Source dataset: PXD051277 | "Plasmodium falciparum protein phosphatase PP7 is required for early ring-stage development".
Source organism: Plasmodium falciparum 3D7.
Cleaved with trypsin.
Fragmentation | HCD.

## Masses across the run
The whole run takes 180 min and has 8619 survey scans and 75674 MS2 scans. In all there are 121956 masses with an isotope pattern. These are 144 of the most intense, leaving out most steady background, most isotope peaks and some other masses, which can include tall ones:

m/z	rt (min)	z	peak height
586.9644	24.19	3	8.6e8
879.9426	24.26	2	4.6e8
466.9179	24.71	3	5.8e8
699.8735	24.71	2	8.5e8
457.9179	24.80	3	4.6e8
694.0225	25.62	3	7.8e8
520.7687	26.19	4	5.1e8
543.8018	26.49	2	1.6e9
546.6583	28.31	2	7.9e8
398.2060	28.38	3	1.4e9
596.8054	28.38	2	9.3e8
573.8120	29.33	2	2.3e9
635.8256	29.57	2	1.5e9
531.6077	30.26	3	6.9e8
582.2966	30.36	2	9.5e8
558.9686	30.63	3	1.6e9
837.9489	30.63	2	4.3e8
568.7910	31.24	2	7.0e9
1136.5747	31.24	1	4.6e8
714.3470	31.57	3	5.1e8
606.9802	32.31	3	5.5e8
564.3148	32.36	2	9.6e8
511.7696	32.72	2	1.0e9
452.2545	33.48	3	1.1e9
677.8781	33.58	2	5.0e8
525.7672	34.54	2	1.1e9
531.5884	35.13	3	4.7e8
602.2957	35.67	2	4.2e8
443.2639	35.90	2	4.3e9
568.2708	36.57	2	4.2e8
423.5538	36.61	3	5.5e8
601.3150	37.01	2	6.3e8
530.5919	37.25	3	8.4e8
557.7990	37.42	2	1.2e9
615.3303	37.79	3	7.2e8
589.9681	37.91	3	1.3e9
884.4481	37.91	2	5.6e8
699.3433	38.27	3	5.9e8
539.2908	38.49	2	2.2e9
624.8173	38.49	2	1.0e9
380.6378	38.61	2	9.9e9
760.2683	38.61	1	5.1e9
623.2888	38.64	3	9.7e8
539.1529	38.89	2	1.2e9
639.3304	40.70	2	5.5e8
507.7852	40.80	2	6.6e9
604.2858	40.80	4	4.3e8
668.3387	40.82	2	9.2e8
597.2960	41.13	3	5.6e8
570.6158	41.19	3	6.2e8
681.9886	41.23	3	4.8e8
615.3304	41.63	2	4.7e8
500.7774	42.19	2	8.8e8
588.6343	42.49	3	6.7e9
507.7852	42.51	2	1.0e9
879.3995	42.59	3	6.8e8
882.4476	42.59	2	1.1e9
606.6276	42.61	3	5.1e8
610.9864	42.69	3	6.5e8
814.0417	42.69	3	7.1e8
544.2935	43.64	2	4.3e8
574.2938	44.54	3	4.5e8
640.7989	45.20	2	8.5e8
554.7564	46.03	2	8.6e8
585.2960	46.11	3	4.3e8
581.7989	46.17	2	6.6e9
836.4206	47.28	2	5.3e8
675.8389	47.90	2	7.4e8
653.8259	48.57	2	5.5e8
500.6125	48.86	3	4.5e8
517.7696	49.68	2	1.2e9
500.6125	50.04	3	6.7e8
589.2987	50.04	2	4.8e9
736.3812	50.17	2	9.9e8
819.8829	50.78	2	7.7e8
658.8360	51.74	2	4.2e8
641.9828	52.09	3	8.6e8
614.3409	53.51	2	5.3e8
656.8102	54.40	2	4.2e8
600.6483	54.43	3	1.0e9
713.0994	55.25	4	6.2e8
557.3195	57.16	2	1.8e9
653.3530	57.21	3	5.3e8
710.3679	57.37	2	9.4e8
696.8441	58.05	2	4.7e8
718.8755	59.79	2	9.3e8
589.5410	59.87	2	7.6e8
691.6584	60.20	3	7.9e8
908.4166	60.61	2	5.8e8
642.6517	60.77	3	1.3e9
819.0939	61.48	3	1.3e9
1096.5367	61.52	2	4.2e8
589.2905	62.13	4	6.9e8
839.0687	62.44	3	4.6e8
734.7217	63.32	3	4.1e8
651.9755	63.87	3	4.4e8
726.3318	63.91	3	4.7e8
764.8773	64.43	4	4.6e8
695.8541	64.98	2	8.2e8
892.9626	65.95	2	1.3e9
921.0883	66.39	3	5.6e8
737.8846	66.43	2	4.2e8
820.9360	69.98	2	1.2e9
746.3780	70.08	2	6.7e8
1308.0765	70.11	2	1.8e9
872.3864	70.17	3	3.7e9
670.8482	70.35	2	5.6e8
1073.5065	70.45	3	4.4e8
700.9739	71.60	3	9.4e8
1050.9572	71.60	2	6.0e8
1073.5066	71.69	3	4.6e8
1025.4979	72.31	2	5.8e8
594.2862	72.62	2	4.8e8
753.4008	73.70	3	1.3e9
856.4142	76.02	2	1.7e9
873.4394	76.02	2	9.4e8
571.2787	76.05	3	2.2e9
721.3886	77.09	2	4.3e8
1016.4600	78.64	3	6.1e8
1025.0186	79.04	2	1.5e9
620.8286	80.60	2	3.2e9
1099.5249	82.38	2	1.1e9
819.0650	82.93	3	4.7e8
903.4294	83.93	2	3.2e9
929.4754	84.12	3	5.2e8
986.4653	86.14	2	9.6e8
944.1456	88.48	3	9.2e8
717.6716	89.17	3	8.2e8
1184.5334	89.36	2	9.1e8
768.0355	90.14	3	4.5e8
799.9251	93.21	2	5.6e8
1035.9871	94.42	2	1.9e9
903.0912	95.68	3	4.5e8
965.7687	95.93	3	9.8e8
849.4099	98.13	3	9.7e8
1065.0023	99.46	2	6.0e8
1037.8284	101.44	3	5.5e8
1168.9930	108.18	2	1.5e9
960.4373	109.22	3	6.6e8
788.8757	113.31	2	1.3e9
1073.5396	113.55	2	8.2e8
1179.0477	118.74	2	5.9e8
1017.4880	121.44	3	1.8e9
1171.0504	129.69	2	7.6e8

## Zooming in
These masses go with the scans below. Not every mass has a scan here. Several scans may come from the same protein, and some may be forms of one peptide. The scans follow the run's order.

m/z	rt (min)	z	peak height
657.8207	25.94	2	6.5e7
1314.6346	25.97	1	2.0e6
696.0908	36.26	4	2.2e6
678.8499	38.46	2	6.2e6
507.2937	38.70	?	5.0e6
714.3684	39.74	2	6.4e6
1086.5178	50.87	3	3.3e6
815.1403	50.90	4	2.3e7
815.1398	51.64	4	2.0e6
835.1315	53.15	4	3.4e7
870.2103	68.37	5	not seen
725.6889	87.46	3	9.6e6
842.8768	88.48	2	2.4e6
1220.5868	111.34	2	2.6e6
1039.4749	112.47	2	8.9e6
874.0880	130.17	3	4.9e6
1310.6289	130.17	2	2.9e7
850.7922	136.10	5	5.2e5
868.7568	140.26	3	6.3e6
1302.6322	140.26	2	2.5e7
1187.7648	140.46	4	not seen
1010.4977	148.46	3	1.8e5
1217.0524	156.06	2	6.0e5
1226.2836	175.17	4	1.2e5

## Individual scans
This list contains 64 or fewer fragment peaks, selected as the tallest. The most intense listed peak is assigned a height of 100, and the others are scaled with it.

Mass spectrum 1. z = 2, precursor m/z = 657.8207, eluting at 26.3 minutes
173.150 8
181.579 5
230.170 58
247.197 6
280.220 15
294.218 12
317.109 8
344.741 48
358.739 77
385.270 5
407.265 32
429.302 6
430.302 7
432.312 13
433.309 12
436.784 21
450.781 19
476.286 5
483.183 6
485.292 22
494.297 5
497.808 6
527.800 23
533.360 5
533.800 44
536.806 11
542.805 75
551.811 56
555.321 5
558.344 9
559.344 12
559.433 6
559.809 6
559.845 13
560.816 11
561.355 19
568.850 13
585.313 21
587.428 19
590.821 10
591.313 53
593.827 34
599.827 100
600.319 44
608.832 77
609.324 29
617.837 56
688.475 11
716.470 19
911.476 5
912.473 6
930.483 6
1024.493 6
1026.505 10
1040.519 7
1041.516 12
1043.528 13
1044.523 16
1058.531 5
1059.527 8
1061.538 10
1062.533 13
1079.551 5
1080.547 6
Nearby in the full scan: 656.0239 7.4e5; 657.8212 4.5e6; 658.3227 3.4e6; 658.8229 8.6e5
Peptide candidates:
1. [+229.1629]-K[+229.1629]EPSS[+79.9663]DN 90%
2. [+229.1629]-K[+229.1629]EPS[+79.9663]SDN 5%
The fragments leave the site open.
Peaks accounted for, taking the likeliest candidate:
230.170 → tag ion
317.109 → y3-98
450.781 → b4^2+
485.292 → b5-98^2+
542.805 → b6-98^2+
559.433 → a1
587.428 → b1
608.832 → precursor-98^2+
688.475 → a2
716.470 → b2

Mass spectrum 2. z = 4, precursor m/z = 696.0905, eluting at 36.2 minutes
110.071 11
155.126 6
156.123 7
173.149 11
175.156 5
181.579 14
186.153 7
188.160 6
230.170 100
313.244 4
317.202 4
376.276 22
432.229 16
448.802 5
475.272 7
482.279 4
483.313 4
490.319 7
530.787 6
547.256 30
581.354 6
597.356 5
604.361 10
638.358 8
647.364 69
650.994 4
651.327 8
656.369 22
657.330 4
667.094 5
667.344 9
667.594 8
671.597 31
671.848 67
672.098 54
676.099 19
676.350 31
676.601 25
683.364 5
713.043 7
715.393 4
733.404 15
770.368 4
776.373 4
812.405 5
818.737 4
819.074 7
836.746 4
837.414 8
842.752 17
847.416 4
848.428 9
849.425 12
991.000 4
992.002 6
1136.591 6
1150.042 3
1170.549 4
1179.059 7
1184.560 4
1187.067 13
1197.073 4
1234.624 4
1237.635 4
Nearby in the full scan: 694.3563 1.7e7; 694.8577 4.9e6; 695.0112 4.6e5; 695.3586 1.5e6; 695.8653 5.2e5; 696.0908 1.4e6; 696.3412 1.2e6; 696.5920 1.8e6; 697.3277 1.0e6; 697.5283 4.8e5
Peptide candidates:
1. [+229.1629]-SDDSK[+229.1629]S[+79.9663]EEC[+57.0215]K[+229.1629]DENNK[+229.1629] 70%
2. [+229.1629]-SDDS[+79.9663]K[+229.1629]SEEC[+57.0215]K[+229.1629]DENNK[+229.1629] 30%
The fragments leave the site open.
Peaks accounted for, taking the likeliest candidate:
230.170 → tag ion
317.202 → b1
376.276 → y1
432.229 → b2
490.319 → y2
530.787 → b6-98^2+
547.256 → b3
604.361 → y3
671.597 → precursor-98^4+
671.848 → precursor-98^4+ isotope
672.098 → precursor-98^4+ 2nd isotope
683.364 → y7^2+
715.393 → y4-18
733.404 → y4
812.405 → y9^2+
848.428 → y5

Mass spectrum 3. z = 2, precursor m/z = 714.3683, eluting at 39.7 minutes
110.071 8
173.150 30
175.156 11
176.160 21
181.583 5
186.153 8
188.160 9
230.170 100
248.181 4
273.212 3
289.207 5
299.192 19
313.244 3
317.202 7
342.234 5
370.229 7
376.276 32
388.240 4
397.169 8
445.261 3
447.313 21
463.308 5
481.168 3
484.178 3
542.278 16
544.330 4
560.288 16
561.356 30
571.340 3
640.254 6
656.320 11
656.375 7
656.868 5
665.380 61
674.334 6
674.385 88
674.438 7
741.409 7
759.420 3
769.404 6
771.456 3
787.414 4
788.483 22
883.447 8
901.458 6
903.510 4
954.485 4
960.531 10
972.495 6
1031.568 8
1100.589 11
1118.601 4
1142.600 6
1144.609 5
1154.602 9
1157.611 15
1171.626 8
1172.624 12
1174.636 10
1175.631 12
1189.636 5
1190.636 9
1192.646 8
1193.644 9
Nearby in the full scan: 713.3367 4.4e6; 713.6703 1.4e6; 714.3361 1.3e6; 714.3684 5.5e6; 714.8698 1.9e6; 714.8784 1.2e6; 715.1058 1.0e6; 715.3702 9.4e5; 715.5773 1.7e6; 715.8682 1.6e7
Peptide candidates:
1. [+229.1629]-S[+79.9663]AGDNINAK[+229.1629] 99%
Peaks accounted for:
230.170 → tag ion
370.229 → b2-98
376.276 → y1
397.169 → b1
447.313 → y2
542.278 → b4-98
544.330 → y3-17
561.356 → y3
640.254 → b4
656.320 → b5-98
665.380 → precursor-98^2+
674.438 → y4
769.404 → b6-98
771.456 → y5-17
788.483 → y5
883.447 → b7-98
903.510 → y6
954.485 → b8-98
960.531 → y7
1031.568 → y8

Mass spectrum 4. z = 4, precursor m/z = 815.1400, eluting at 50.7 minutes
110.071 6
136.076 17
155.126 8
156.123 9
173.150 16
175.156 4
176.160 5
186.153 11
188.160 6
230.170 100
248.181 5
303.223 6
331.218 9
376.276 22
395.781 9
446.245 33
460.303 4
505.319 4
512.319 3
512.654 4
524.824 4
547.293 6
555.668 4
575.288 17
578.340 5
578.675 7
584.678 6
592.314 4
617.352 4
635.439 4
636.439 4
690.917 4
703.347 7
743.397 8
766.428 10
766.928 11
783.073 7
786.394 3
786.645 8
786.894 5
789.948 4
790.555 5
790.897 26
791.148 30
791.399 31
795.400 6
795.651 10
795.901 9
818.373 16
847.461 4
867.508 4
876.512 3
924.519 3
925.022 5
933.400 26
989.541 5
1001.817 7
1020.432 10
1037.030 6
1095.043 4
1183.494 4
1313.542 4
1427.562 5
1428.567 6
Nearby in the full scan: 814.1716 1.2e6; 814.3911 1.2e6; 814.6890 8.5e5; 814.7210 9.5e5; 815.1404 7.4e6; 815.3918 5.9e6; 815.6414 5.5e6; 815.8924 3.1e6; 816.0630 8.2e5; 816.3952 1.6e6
Peptide candidates:
1. [+229.1629]-TDEQDDSYEDS[+79.9663]EK[+229.1629]EEEGK[+229.1629]K[+229.1629] 99%
Peaks accounted for:
136.076 → immonium Y
230.170 → tag ion
303.223 → a1
331.218 → b1
376.276 → y1
395.781 → y3^2+
446.245 → b2
460.303 → y4^2+
512.319 → y7^3+
512.654 → y7^3+ isotope
524.824 → y5^2+
547.293 → a3
575.288 → b3
703.347 → b4
790.555 → y3
818.373 → b5
924.519 → y10-98^2+
925.022 → y10-98^2+ isotope
933.400 → b6
1020.432 → b7
1183.494 → b8
1427.562 → b10
1428.567 → b10 isotope

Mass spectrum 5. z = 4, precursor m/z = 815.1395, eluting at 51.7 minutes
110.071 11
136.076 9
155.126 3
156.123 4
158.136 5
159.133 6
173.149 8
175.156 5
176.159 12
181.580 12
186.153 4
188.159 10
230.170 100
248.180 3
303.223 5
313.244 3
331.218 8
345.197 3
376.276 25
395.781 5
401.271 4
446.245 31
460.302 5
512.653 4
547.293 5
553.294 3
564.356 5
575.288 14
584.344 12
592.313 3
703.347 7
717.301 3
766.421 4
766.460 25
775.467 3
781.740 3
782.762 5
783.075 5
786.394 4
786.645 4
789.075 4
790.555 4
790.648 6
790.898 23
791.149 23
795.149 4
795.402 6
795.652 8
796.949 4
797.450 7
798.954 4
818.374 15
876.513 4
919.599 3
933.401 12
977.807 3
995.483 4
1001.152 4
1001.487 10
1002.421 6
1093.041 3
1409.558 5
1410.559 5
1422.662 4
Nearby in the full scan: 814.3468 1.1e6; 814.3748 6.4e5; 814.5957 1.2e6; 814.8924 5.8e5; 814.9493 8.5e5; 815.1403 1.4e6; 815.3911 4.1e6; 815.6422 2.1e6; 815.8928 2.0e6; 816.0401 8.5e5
Same precursor as scan 4. A modification may sit on another residue here, which would move the fragments between the two sites. Shared peaks include that scan's b3, b4, b5, b6, y1, y3, y3^2+ and y4^2+.
Peptide candidates:
1. [+229.1629]-TDEQDDS[+79.9663]YEDSEK[+229.1629]EEEGK[+229.1629]K[+229.1629] 80%
2. [+229.1629]-TDEQDDSYEDS[+79.9663]EK[+229.1629]EEEGK[+229.1629]K[+229.1629] 15%
The fragments leave the site open.
Peaks accounted for, taking the likeliest candidate:
136.076 → immonium Y
230.170 → tag ion
303.223 → a1
331.218 → b1
376.276 → y1
395.781 → y3^2+
446.245 → b2
460.302 → y4^2+
547.293 → a3
575.288 → b3
584.344 → y9^3+
703.347 → b4
790.555 → y3
790.648 → precursor-98^4+
790.898 → precursor-98^4+ isotope
791.149 → precursor-98^4+ 2nd isotope
818.374 → b5
919.599 → y4
933.401 → b6
1002.421 → b7-98
1409.558 → b10-98
1410.559 → b10-98 isotope

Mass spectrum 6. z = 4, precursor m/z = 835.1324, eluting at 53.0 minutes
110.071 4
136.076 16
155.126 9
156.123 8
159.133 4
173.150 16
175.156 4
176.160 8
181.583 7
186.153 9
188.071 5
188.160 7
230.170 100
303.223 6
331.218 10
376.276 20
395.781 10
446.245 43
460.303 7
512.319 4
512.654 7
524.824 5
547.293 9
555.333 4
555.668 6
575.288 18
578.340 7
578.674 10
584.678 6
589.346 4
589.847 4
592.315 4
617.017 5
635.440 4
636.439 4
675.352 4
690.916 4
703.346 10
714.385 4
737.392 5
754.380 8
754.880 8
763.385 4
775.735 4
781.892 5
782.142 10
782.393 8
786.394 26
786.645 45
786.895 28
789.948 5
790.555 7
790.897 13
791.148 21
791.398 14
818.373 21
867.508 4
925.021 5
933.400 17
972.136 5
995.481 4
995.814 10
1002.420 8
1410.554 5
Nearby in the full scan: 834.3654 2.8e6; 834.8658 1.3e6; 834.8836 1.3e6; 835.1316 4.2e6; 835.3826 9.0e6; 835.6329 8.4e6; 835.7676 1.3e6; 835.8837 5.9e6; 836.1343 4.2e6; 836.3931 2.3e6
Compared with scan 4, this peptide measures about 79.97 Da heavier. The peaks in common include that scan's b5, b6, y1, y3, y3^2+, y4^2+, y5^2+ and y7^3+.
Peptide candidates:
1. [+229.1629]-TDEQDDS[+79.9663]YEDS[+79.9663]EK[+229.1629]EEEGK[+229.1629]K[+229.1629] 50%
2. [+229.1629]-TDEQDDS[+79.9663]Y[+79.9663]EDSEK[+229.1629]EEEGK[+229.1629]K[+229.1629] 30%
3. [+229.1629]-TDEQDDSY[+79.9663]EDS[+79.9663]EK[+229.1629]EEEGK[+229.1629]K[+229.1629] 20%
The fragments leave the site open.
Peaks accounted for, taking the likeliest candidate:
136.076 → immonium Y
230.170 → tag ion
303.223 → a1
331.218 → b1
376.276 → y1
395.781 → y3^2+
446.245 → b2
460.303 → y4^2+
512.319 → y7^3+
512.654 → y7^3+ isotope
524.824 → y5^2+
547.293 → a3
555.333 → y8^3+
555.668 → y8^3+ isotope
575.288 → b3
589.346 → y6^2+
589.847 → y6^2+ isotope
675.352 → a4
703.346 → b4
790.555 → y3
818.373 → b5
933.400 → b6
1002.420 → b7-98

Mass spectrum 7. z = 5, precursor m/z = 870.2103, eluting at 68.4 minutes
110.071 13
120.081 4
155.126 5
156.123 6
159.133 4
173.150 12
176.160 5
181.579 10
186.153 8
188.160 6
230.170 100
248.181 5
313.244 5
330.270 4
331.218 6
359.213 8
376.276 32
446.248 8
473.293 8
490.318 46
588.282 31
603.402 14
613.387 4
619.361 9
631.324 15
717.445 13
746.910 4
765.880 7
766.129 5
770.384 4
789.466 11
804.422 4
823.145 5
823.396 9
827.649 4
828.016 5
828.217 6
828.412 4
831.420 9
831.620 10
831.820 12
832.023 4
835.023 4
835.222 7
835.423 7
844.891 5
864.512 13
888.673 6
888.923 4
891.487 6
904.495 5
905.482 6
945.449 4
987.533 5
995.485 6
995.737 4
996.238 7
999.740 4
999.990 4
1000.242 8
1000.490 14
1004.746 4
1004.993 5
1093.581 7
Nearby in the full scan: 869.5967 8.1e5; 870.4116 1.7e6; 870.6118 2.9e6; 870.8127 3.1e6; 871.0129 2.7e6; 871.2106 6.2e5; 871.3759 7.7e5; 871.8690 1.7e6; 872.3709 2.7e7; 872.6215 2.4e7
Peptide candidates: unassigned

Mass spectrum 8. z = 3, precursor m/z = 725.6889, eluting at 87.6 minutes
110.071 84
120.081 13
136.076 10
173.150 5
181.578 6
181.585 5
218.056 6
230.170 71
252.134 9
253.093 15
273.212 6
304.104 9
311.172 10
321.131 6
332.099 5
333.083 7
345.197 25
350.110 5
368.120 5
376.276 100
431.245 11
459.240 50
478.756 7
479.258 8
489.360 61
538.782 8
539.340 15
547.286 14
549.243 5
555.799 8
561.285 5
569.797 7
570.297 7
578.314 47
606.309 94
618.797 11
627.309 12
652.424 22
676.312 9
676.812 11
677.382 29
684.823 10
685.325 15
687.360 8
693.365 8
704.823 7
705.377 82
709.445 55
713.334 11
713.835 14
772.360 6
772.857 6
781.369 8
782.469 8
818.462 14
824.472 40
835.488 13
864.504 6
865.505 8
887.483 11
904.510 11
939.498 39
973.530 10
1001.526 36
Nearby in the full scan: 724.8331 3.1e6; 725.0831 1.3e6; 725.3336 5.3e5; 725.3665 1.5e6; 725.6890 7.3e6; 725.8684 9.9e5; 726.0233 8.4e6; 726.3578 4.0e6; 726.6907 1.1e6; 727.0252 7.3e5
Peptide candidates:
1. [+229.1629]-DNFVLS[+79.9663]NHDDGYIK[+229.1629] 99%
Peaks accounted for:
110.071 → immonium H
120.081 → immonium F
136.076 → immonium Y
230.170 → tag ion
253.093 → HD internal
345.197 → b1
368.120 → HDD internal
376.276 → y1
431.245 → a2
459.240 → b2
489.360 → y2
538.782 → y7^2+
569.797 → b8-98^2+
570.297 → b8-98^2+ isotope
578.314 → a3
606.309 → b3
627.309 → b9-98^2+
652.424 → y3
677.382 → a4
684.823 → b10-98^2+
685.325 → b10-98^2+ isotope
705.377 → b4
709.445 → y4
713.334 → b11-98^2+
713.835 → b11-98^2+ isotope
818.462 → b5
824.472 → y5
887.483 → b6-98
939.498 → y6
1001.526 → b7-98

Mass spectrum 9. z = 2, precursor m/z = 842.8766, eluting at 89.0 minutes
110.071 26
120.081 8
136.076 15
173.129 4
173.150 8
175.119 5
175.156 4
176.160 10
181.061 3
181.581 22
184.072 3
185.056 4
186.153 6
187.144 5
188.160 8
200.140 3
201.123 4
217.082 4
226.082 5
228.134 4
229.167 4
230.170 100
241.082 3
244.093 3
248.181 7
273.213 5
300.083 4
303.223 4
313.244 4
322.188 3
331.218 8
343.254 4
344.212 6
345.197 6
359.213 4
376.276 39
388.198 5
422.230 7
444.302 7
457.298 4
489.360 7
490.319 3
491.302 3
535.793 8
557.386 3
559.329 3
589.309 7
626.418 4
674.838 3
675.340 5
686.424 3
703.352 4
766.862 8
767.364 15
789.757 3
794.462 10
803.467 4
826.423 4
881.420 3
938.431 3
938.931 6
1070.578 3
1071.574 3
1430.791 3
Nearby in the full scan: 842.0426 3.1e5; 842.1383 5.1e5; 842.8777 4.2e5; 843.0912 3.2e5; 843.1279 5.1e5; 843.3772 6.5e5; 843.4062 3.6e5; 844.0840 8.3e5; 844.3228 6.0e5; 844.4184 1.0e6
Peptide candidates: unidentified

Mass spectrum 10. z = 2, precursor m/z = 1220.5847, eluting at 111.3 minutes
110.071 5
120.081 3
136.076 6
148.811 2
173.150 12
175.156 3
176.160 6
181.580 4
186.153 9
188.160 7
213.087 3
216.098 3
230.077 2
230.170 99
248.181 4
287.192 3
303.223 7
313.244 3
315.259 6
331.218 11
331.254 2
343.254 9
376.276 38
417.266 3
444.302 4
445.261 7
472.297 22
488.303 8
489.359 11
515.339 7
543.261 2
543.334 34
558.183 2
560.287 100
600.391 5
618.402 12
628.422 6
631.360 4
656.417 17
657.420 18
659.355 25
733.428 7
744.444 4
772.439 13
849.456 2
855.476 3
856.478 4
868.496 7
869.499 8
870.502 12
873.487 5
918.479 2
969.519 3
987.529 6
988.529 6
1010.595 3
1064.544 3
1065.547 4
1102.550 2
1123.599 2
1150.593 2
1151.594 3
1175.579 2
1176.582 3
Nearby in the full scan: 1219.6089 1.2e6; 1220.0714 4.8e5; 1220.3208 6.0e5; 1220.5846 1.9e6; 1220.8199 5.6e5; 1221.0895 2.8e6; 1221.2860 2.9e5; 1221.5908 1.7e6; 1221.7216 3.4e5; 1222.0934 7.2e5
Peptide candidates:
1. [+229.1629]-TNDVLTNYQFS[+79.9663]DDEIK[+229.1629] 98%
Peaks accounted for:
120.081 → immonium F
136.076 → immonium Y
216.098 → TN internal
230.077 → ND internal
230.170 → tag ion
303.223 → a1
331.218 → b1
376.276 → y1
417.266 → a2
445.261 → b2
489.359 → y2
543.261 → b3-17
560.287 → b3
600.391 → y3-18
618.402 → y3
631.360 → a4
659.355 → b4
733.428 → y4
744.444 → a5
772.439 → b5
855.476 → b6-18
873.487 → b6
969.519 → b7-18
987.529 → b7
988.529 → b7 isotope
1064.544 → y7-98
1150.593 → b8

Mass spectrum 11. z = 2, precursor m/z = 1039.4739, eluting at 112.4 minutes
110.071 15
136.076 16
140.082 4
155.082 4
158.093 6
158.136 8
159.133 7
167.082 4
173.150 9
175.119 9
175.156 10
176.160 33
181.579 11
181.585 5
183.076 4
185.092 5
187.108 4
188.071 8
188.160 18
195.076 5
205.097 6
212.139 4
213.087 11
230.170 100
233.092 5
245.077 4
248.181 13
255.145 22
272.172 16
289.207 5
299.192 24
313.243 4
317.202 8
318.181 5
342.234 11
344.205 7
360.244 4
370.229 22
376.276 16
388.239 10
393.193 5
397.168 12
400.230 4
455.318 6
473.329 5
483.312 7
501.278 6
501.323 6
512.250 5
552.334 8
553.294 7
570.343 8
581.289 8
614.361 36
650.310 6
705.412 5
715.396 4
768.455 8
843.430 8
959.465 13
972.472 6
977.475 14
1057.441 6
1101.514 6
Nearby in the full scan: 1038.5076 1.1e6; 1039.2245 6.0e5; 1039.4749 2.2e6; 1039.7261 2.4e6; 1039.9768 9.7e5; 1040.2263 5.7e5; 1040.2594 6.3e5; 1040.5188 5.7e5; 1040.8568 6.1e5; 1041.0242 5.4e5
Peptide candidates: none found

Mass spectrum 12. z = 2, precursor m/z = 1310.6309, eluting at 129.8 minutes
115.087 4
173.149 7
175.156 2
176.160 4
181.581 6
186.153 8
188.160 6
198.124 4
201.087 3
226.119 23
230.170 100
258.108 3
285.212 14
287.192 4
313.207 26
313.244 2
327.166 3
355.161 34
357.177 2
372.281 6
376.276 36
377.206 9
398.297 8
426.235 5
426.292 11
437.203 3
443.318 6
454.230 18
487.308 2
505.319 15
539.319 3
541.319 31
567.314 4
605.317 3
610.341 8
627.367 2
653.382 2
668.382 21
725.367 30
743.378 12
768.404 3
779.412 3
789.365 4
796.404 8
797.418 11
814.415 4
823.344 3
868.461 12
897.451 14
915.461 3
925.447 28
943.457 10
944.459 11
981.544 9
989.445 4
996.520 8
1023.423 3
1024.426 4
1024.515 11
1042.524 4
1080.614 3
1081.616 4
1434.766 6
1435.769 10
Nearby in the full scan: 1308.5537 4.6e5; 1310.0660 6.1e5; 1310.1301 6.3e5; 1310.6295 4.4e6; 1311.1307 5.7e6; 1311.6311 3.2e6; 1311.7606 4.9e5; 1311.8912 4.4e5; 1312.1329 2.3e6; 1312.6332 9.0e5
Peptide candidates:
1. [+229.1629]-M[+15.9949]LDS[+79.9663]DAEVPQEVLAEYEK[+229.1629] 99%
Peaks accounted for:
230.170 → tag ion
355.161 → PQE internal
357.177 → QEV internal
376.276 → y1
377.206 → b1
426.292 → b2-64
454.230 → EVPQ internal
487.308 → y2-18
505.319 → y2
541.319 → b3-64
567.314 → PQEVL internal
605.317 → b3
668.382 → y3
779.412 → y4-18
789.365 → b5-98
797.418 → y4
823.344 → b5-64
868.461 → y5
981.544 → y6
989.445 → b7-98
1023.423 → b7-64
1024.426 → b7-64 isotope
1080.614 → y7
1081.616 → y7 isotope
1434.766 → y10

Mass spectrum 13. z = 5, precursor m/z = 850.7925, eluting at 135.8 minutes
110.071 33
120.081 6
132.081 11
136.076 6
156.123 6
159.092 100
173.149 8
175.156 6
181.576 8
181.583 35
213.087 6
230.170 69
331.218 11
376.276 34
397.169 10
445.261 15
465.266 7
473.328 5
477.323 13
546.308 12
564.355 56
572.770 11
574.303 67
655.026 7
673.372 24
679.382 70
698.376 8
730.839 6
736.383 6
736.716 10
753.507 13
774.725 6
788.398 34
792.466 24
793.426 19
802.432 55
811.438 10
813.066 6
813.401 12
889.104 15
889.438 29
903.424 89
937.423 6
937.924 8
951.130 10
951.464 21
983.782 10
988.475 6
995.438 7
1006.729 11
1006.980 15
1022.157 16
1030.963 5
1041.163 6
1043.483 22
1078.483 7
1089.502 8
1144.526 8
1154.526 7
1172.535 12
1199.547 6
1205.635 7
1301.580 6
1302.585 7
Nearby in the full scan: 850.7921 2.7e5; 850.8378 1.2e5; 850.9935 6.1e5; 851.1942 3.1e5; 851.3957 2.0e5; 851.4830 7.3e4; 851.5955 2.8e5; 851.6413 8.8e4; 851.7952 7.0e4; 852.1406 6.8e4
Peptide candidates:
1. [+229.1629]-TNEVDDWT[+79.9663]EWLDDDDEK[+229.1629]REDEFHIDSTK[+229.1629] 99%
Peaks accounted for:
110.071 → immonium H
120.081 → immonium F
159.092 → immonium W
230.170 → tag ion
331.218 → b1
376.276 → y1
445.261 → b2
465.266 → y6^2+
477.323 → y2
546.308 → a3
564.355 → y3
574.303 → b3
655.026 → y12^3+
673.372 → b4
679.382 → y4
736.383 → y14^3+
736.716 → y14^3+ isotope
774.725 → y15^3+
788.398 → b5
792.466 → y5
813.066 → y16^3+
813.401 → y16^3+ isotope
889.104 → y18^3+
889.438 → y18^3+ isotope
903.424 → b6
951.130 → y19^3+
951.464 → y19^3+ isotope
1089.502 → b7
1172.535 → b8-98
1205.635 → y8
1301.580 → b9-98
1302.585 → b9-98 isotope

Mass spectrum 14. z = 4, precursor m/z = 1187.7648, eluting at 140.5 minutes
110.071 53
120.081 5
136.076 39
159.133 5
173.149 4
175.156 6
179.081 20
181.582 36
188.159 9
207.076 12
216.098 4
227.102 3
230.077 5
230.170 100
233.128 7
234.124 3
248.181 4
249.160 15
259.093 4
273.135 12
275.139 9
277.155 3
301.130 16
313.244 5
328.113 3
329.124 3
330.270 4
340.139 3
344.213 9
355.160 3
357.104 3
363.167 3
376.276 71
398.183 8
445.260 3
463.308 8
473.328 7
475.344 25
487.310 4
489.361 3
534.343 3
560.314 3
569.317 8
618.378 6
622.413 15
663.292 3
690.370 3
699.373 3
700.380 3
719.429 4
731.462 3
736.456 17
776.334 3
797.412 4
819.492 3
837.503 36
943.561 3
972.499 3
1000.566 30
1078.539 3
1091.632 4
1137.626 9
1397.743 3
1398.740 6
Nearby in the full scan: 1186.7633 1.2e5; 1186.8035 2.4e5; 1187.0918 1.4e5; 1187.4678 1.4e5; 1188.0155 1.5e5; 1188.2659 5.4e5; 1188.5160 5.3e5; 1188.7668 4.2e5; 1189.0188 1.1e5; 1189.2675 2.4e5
Peptide candidates: no reliable match

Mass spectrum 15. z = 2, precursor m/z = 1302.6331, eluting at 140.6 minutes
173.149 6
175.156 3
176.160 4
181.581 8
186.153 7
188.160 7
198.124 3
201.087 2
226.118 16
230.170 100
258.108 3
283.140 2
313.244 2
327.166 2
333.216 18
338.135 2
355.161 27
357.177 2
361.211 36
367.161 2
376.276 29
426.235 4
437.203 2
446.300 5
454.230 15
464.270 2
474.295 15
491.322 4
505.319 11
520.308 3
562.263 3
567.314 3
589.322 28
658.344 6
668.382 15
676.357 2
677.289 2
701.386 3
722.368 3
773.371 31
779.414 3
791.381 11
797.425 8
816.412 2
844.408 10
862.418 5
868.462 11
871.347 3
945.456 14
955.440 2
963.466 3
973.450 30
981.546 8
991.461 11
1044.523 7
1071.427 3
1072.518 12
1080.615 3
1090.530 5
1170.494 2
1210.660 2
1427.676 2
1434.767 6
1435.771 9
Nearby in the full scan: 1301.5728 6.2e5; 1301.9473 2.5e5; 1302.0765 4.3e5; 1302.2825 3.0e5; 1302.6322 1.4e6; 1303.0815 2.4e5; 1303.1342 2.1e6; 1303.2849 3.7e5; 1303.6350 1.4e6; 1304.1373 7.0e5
Compared with scan 12, this peptide measures about 16.00 Da lighter. Shared peaks include that scan's y1, y2, y3, y4, y5, y6, y7 and y10. Moved by the same mass: that scan's b1 to 361.211, b3 to 589.322.
Peptide candidates:
1. [+229.1629]-MLDS[+79.9663]DAEVPQEVLAEYEK[+229.1629] 99%
Peaks accounted for:
198.124 → PQ-28 internal
201.087 → AE internal
226.118 → PQ internal
230.170 → tag ion
258.108 → QE internal
333.216 → a1
355.161 → PQE internal
357.177 → QEV internal
361.211 → b1
376.276 → y1
446.300 → a2
454.230 → EVPQ internal
474.295 → b2
505.319 → y2
567.314 → PQEVL internal
589.322 → b3
658.344 → b4-98
668.382 → y3
773.371 → b5-98
779.414 → y4-18
797.425 → y4
844.408 → b6-98
868.462 → y5
871.347 → b5
973.450 → b7-98
981.546 → y6
1071.427 → b7
1072.518 → b8-98
1080.615 → y7
1170.494 → b8
1434.767 → y10
1435.771 → y10 isotope

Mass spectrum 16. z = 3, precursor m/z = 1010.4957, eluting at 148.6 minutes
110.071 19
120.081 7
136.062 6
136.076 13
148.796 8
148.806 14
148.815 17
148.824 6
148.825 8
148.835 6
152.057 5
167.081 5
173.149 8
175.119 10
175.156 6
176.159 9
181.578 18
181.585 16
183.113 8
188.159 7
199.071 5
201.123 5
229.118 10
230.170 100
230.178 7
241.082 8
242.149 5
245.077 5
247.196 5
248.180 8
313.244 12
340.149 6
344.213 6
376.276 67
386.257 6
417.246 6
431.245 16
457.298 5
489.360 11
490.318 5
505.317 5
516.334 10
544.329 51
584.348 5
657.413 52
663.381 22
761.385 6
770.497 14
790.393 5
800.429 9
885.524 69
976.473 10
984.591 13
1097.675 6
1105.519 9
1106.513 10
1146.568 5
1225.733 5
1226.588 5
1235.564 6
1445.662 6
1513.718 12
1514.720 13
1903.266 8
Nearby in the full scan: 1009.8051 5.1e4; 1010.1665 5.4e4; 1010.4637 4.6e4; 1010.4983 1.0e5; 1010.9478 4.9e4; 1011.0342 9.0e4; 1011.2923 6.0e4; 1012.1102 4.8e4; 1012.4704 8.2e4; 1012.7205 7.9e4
Peptide candidates:
1. [+229.1629]-SNLIIDVLQEPS[+79.9663]LEEDM[+15.9949]DFVLER 99%
Peaks accounted for:
120.081 → immonium F
175.119 → y1
230.170 → tag ion
417.246 → y3
431.245 → b2
516.334 → a3
544.329 → b3
657.413 → b4
663.381 → y5
761.385 → y6-17
770.497 → b5
885.524 → b6
976.473 → y8-64
984.591 → b7
1097.675 → b8
1105.519 → y9-64
1106.513 → y9-64 isotope
1225.733 → b9

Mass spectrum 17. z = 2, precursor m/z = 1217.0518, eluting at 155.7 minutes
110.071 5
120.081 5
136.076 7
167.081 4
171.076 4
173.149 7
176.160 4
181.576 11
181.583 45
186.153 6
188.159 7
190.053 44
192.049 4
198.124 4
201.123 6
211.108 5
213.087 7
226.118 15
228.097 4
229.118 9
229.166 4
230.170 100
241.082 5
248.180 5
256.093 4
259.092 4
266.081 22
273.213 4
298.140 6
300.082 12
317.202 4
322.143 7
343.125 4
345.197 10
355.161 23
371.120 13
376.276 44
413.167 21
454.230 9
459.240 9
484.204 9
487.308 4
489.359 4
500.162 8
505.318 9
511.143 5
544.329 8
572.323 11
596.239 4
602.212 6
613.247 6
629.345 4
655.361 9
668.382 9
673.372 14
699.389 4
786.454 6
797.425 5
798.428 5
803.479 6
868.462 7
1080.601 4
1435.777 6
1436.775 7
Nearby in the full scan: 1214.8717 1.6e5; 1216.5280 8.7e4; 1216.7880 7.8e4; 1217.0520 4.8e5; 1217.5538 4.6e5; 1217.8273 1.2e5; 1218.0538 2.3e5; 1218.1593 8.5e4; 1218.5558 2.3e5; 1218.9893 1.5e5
Against scan 12, the neutral mass is about 187.16 Da lighter. The peaks in common include that scan's y1, y2, y3, y4 and y5. Shifted by that mass: that scan's b1 to 190.053.
Peptide candidates:
1. [+42.0106]-M[+15.9949]LDS[+79.9663]DAEVPQEVLAEYEK[+229.1629] 90%
Peaks accounted for:
136.076 → immonium Y
190.053 → b1
230.170 → tag ion
355.161 → PQE internal
376.276 → y1
454.230 → EVPQ internal
487.308 → y2-18
505.318 → y2
511.143 → LDS[+79.9663]D internal
602.212 → b5-98
668.382 → y3
797.425 → y4
868.462 → y5

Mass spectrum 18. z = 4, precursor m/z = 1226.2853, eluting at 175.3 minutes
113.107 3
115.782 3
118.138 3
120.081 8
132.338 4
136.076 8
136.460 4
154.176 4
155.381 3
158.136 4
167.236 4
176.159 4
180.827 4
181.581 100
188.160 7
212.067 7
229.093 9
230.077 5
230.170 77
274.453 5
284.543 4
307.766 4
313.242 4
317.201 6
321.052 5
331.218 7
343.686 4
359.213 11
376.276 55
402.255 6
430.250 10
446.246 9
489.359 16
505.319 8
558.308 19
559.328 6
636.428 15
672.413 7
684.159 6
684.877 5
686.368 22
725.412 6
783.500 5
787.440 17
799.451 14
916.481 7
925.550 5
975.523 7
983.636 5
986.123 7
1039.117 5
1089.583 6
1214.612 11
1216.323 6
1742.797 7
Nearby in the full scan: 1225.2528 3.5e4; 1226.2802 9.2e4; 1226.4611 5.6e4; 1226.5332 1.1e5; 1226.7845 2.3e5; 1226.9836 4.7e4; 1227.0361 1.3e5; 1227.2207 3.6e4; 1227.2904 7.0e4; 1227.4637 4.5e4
Peptide candidates:
1. [+229.1629]-EAQQINDDNYFNS[+79.9663]EK[+229.1629]S[+79.9663]S[+79.9663]DIS[+79.9663]EDQDLLNNNFFLK[+229.1629] 25%
2. [+229.1629]-EAQQINDDNY[+79.9663]FNSEK[+229.1629]S[+79.9663]S[+79.9663]DIS[+79.9663]EDQDLLNNNFFLK[+229.1629] 15%
3. [+229.1629]-EAQQINDDNY[+79.9663]FNS[+79.9663]EK[+229.1629]SS[+79.9663]DIS[+79.9663]EDQDLLNNNFFLK[+229.1629] 15%
4. [+229.1629]-EAQQINDDNY[+79.9663]FNS[+79.9663]EK[+229.1629]S[+79.9663]S[+79.9663]DISEDQDLLNNNFFLK[+229.1629] 15%
The fragments leave the site open.
Peaks accounted for, taking the likeliest candidate:
120.081 → immonium F
136.076 → immonium Y
230.170 → tag ion
331.218 → a1
359.213 → b1
376.276 → y1
402.255 → a2
430.250 → b2
489.359 → y2
558.308 → b3
636.428 → y3
686.368 → b4
783.500 → y4
799.451 → b5

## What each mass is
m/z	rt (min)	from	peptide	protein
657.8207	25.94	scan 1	[+229.1629]-K[+229.1629]EPSS[+79.9663]DN (site uncertain)	Rho GTPase-activating protein, putative (Q8IJX0)
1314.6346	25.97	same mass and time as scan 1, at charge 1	[+229.1629]-K[+229.1629]EPSS[+79.9663]DN (site uncertain)	Rho GTPase-activating protein, putative (Q8IJX0)
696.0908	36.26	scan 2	[+229.1629]-SDDSK[+229.1629]S[+79.9663]EEC[+57.0215]K[+229.1629]DENNK[+229.1629] (site uncertain)	Rho GTPase-activating protein, putative (Q8IJX0)
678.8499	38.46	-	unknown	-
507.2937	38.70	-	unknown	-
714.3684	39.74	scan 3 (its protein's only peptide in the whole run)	[+229.1629]-S[+79.9663]AGDNINAK[+229.1629]	60S ribosomal protein L30e, putative (Q8IJK8) (rests on one peptide)
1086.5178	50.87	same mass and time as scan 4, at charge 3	[+229.1629]-TDEQDDSYEDS[+79.9663]EK[+229.1629]EEEGK[+229.1629]K[+229.1629]	Rho GTPase-activating protein, putative (Q8IJX0)
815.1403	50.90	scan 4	[+229.1629]-TDEQDDSYEDS[+79.9663]EK[+229.1629]EEEGK[+229.1629]K[+229.1629]	Rho GTPase-activating protein, putative (Q8IJX0)
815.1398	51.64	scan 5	[+229.1629]-TDEQDDS[+79.9663]YEDSEK[+229.1629]EEEGK[+229.1629]K[+229.1629] (site uncertain)	Rho GTPase-activating protein, putative (Q8IJX0)
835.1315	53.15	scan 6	[+229.1629]-TDEQDDS[+79.9663]YEDS[+79.9663]EK[+229.1629]EEEGK[+229.1629]K[+229.1629] (site uncertain)	Rho GTPase-activating protein, putative (Q8IJX0)
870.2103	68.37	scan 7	unknown	-
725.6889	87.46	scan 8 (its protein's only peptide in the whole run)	[+229.1629]-DNFVLS[+79.9663]NHDDGYIK[+229.1629]	DNA-directed RNA polymerase II subunit RPB9, putative (Q8I241) (rests on one peptide)
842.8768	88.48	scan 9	unknown	-
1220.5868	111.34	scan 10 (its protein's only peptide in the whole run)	[+229.1629]-TNDVLTNYQFS[+79.9663]DDEIK[+229.1629]	Uncharacterized protein (C6KTD6) (rests on one peptide)
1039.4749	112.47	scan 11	unknown	-
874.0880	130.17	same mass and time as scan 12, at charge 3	[+229.1629]-M[+15.9949]LDS[+79.9663]DAEVPQEVLAEYEK[+229.1629]	Rho GTPase-activating protein, putative (Q8IJX0)
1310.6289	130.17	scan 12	[+229.1629]-M[+15.9949]LDS[+79.9663]DAEVPQEVLAEYEK[+229.1629]	Rho GTPase-activating protein, putative (Q8IJX0)
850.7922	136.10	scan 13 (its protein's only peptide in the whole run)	[+229.1629]-TNEVDDWT[+79.9663]EWLDDDDEK[+229.1629]REDEFHIDSTK[+229.1629]	Uncharacterized protein (C6KT22) (rests on one peptide)
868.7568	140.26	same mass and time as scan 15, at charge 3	[+229.1629]-MLDS[+79.9663]DAEVPQEVLAEYEK[+229.1629]	Rho GTPase-activating protein, putative (Q8IJX0)
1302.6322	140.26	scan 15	[+229.1629]-MLDS[+79.9663]DAEVPQEVLAEYEK[+229.1629]	Rho GTPase-activating protein, putative (Q8IJX0)
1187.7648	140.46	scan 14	unknown	-
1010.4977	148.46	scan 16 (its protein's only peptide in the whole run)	[+229.1629]-SNLIIDVLQEPS[+79.9663]LEEDM[+15.9949]DFVLER	Glideosome-associated connector (A0A5K1K8J3) (rests on one peptide)
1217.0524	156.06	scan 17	[+42.0106]-M[+15.9949]LDS[+79.9663]DAEVPQEVLAEYEK[+229.1629]	Rho GTPase-activating protein, putative (Q8IJX0)
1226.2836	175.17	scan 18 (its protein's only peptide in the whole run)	[+229.1629]-EAQQINDDNYFNS[+79.9663]EK[+229.1629]S[+79.9663]S[+79.9663]DIS[+79.9663]EDQDLLNNNFFLK[+229.1629] (only a guess)	DNA-directed RNA polymerase II subunit RPB9, putative (Q8I241), if the peptide is right (rests on one peptide)

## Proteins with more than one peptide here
- Scans 1, 2, 4, 5, 6, 12, 15 and 17: 4 peptides of Rho GTPase-activating protein, putative (PF3D7_1007200, Q8IJX0). These scans cover residues 1-18, 469-483, 561-579 and 587-593 of its 593 residues.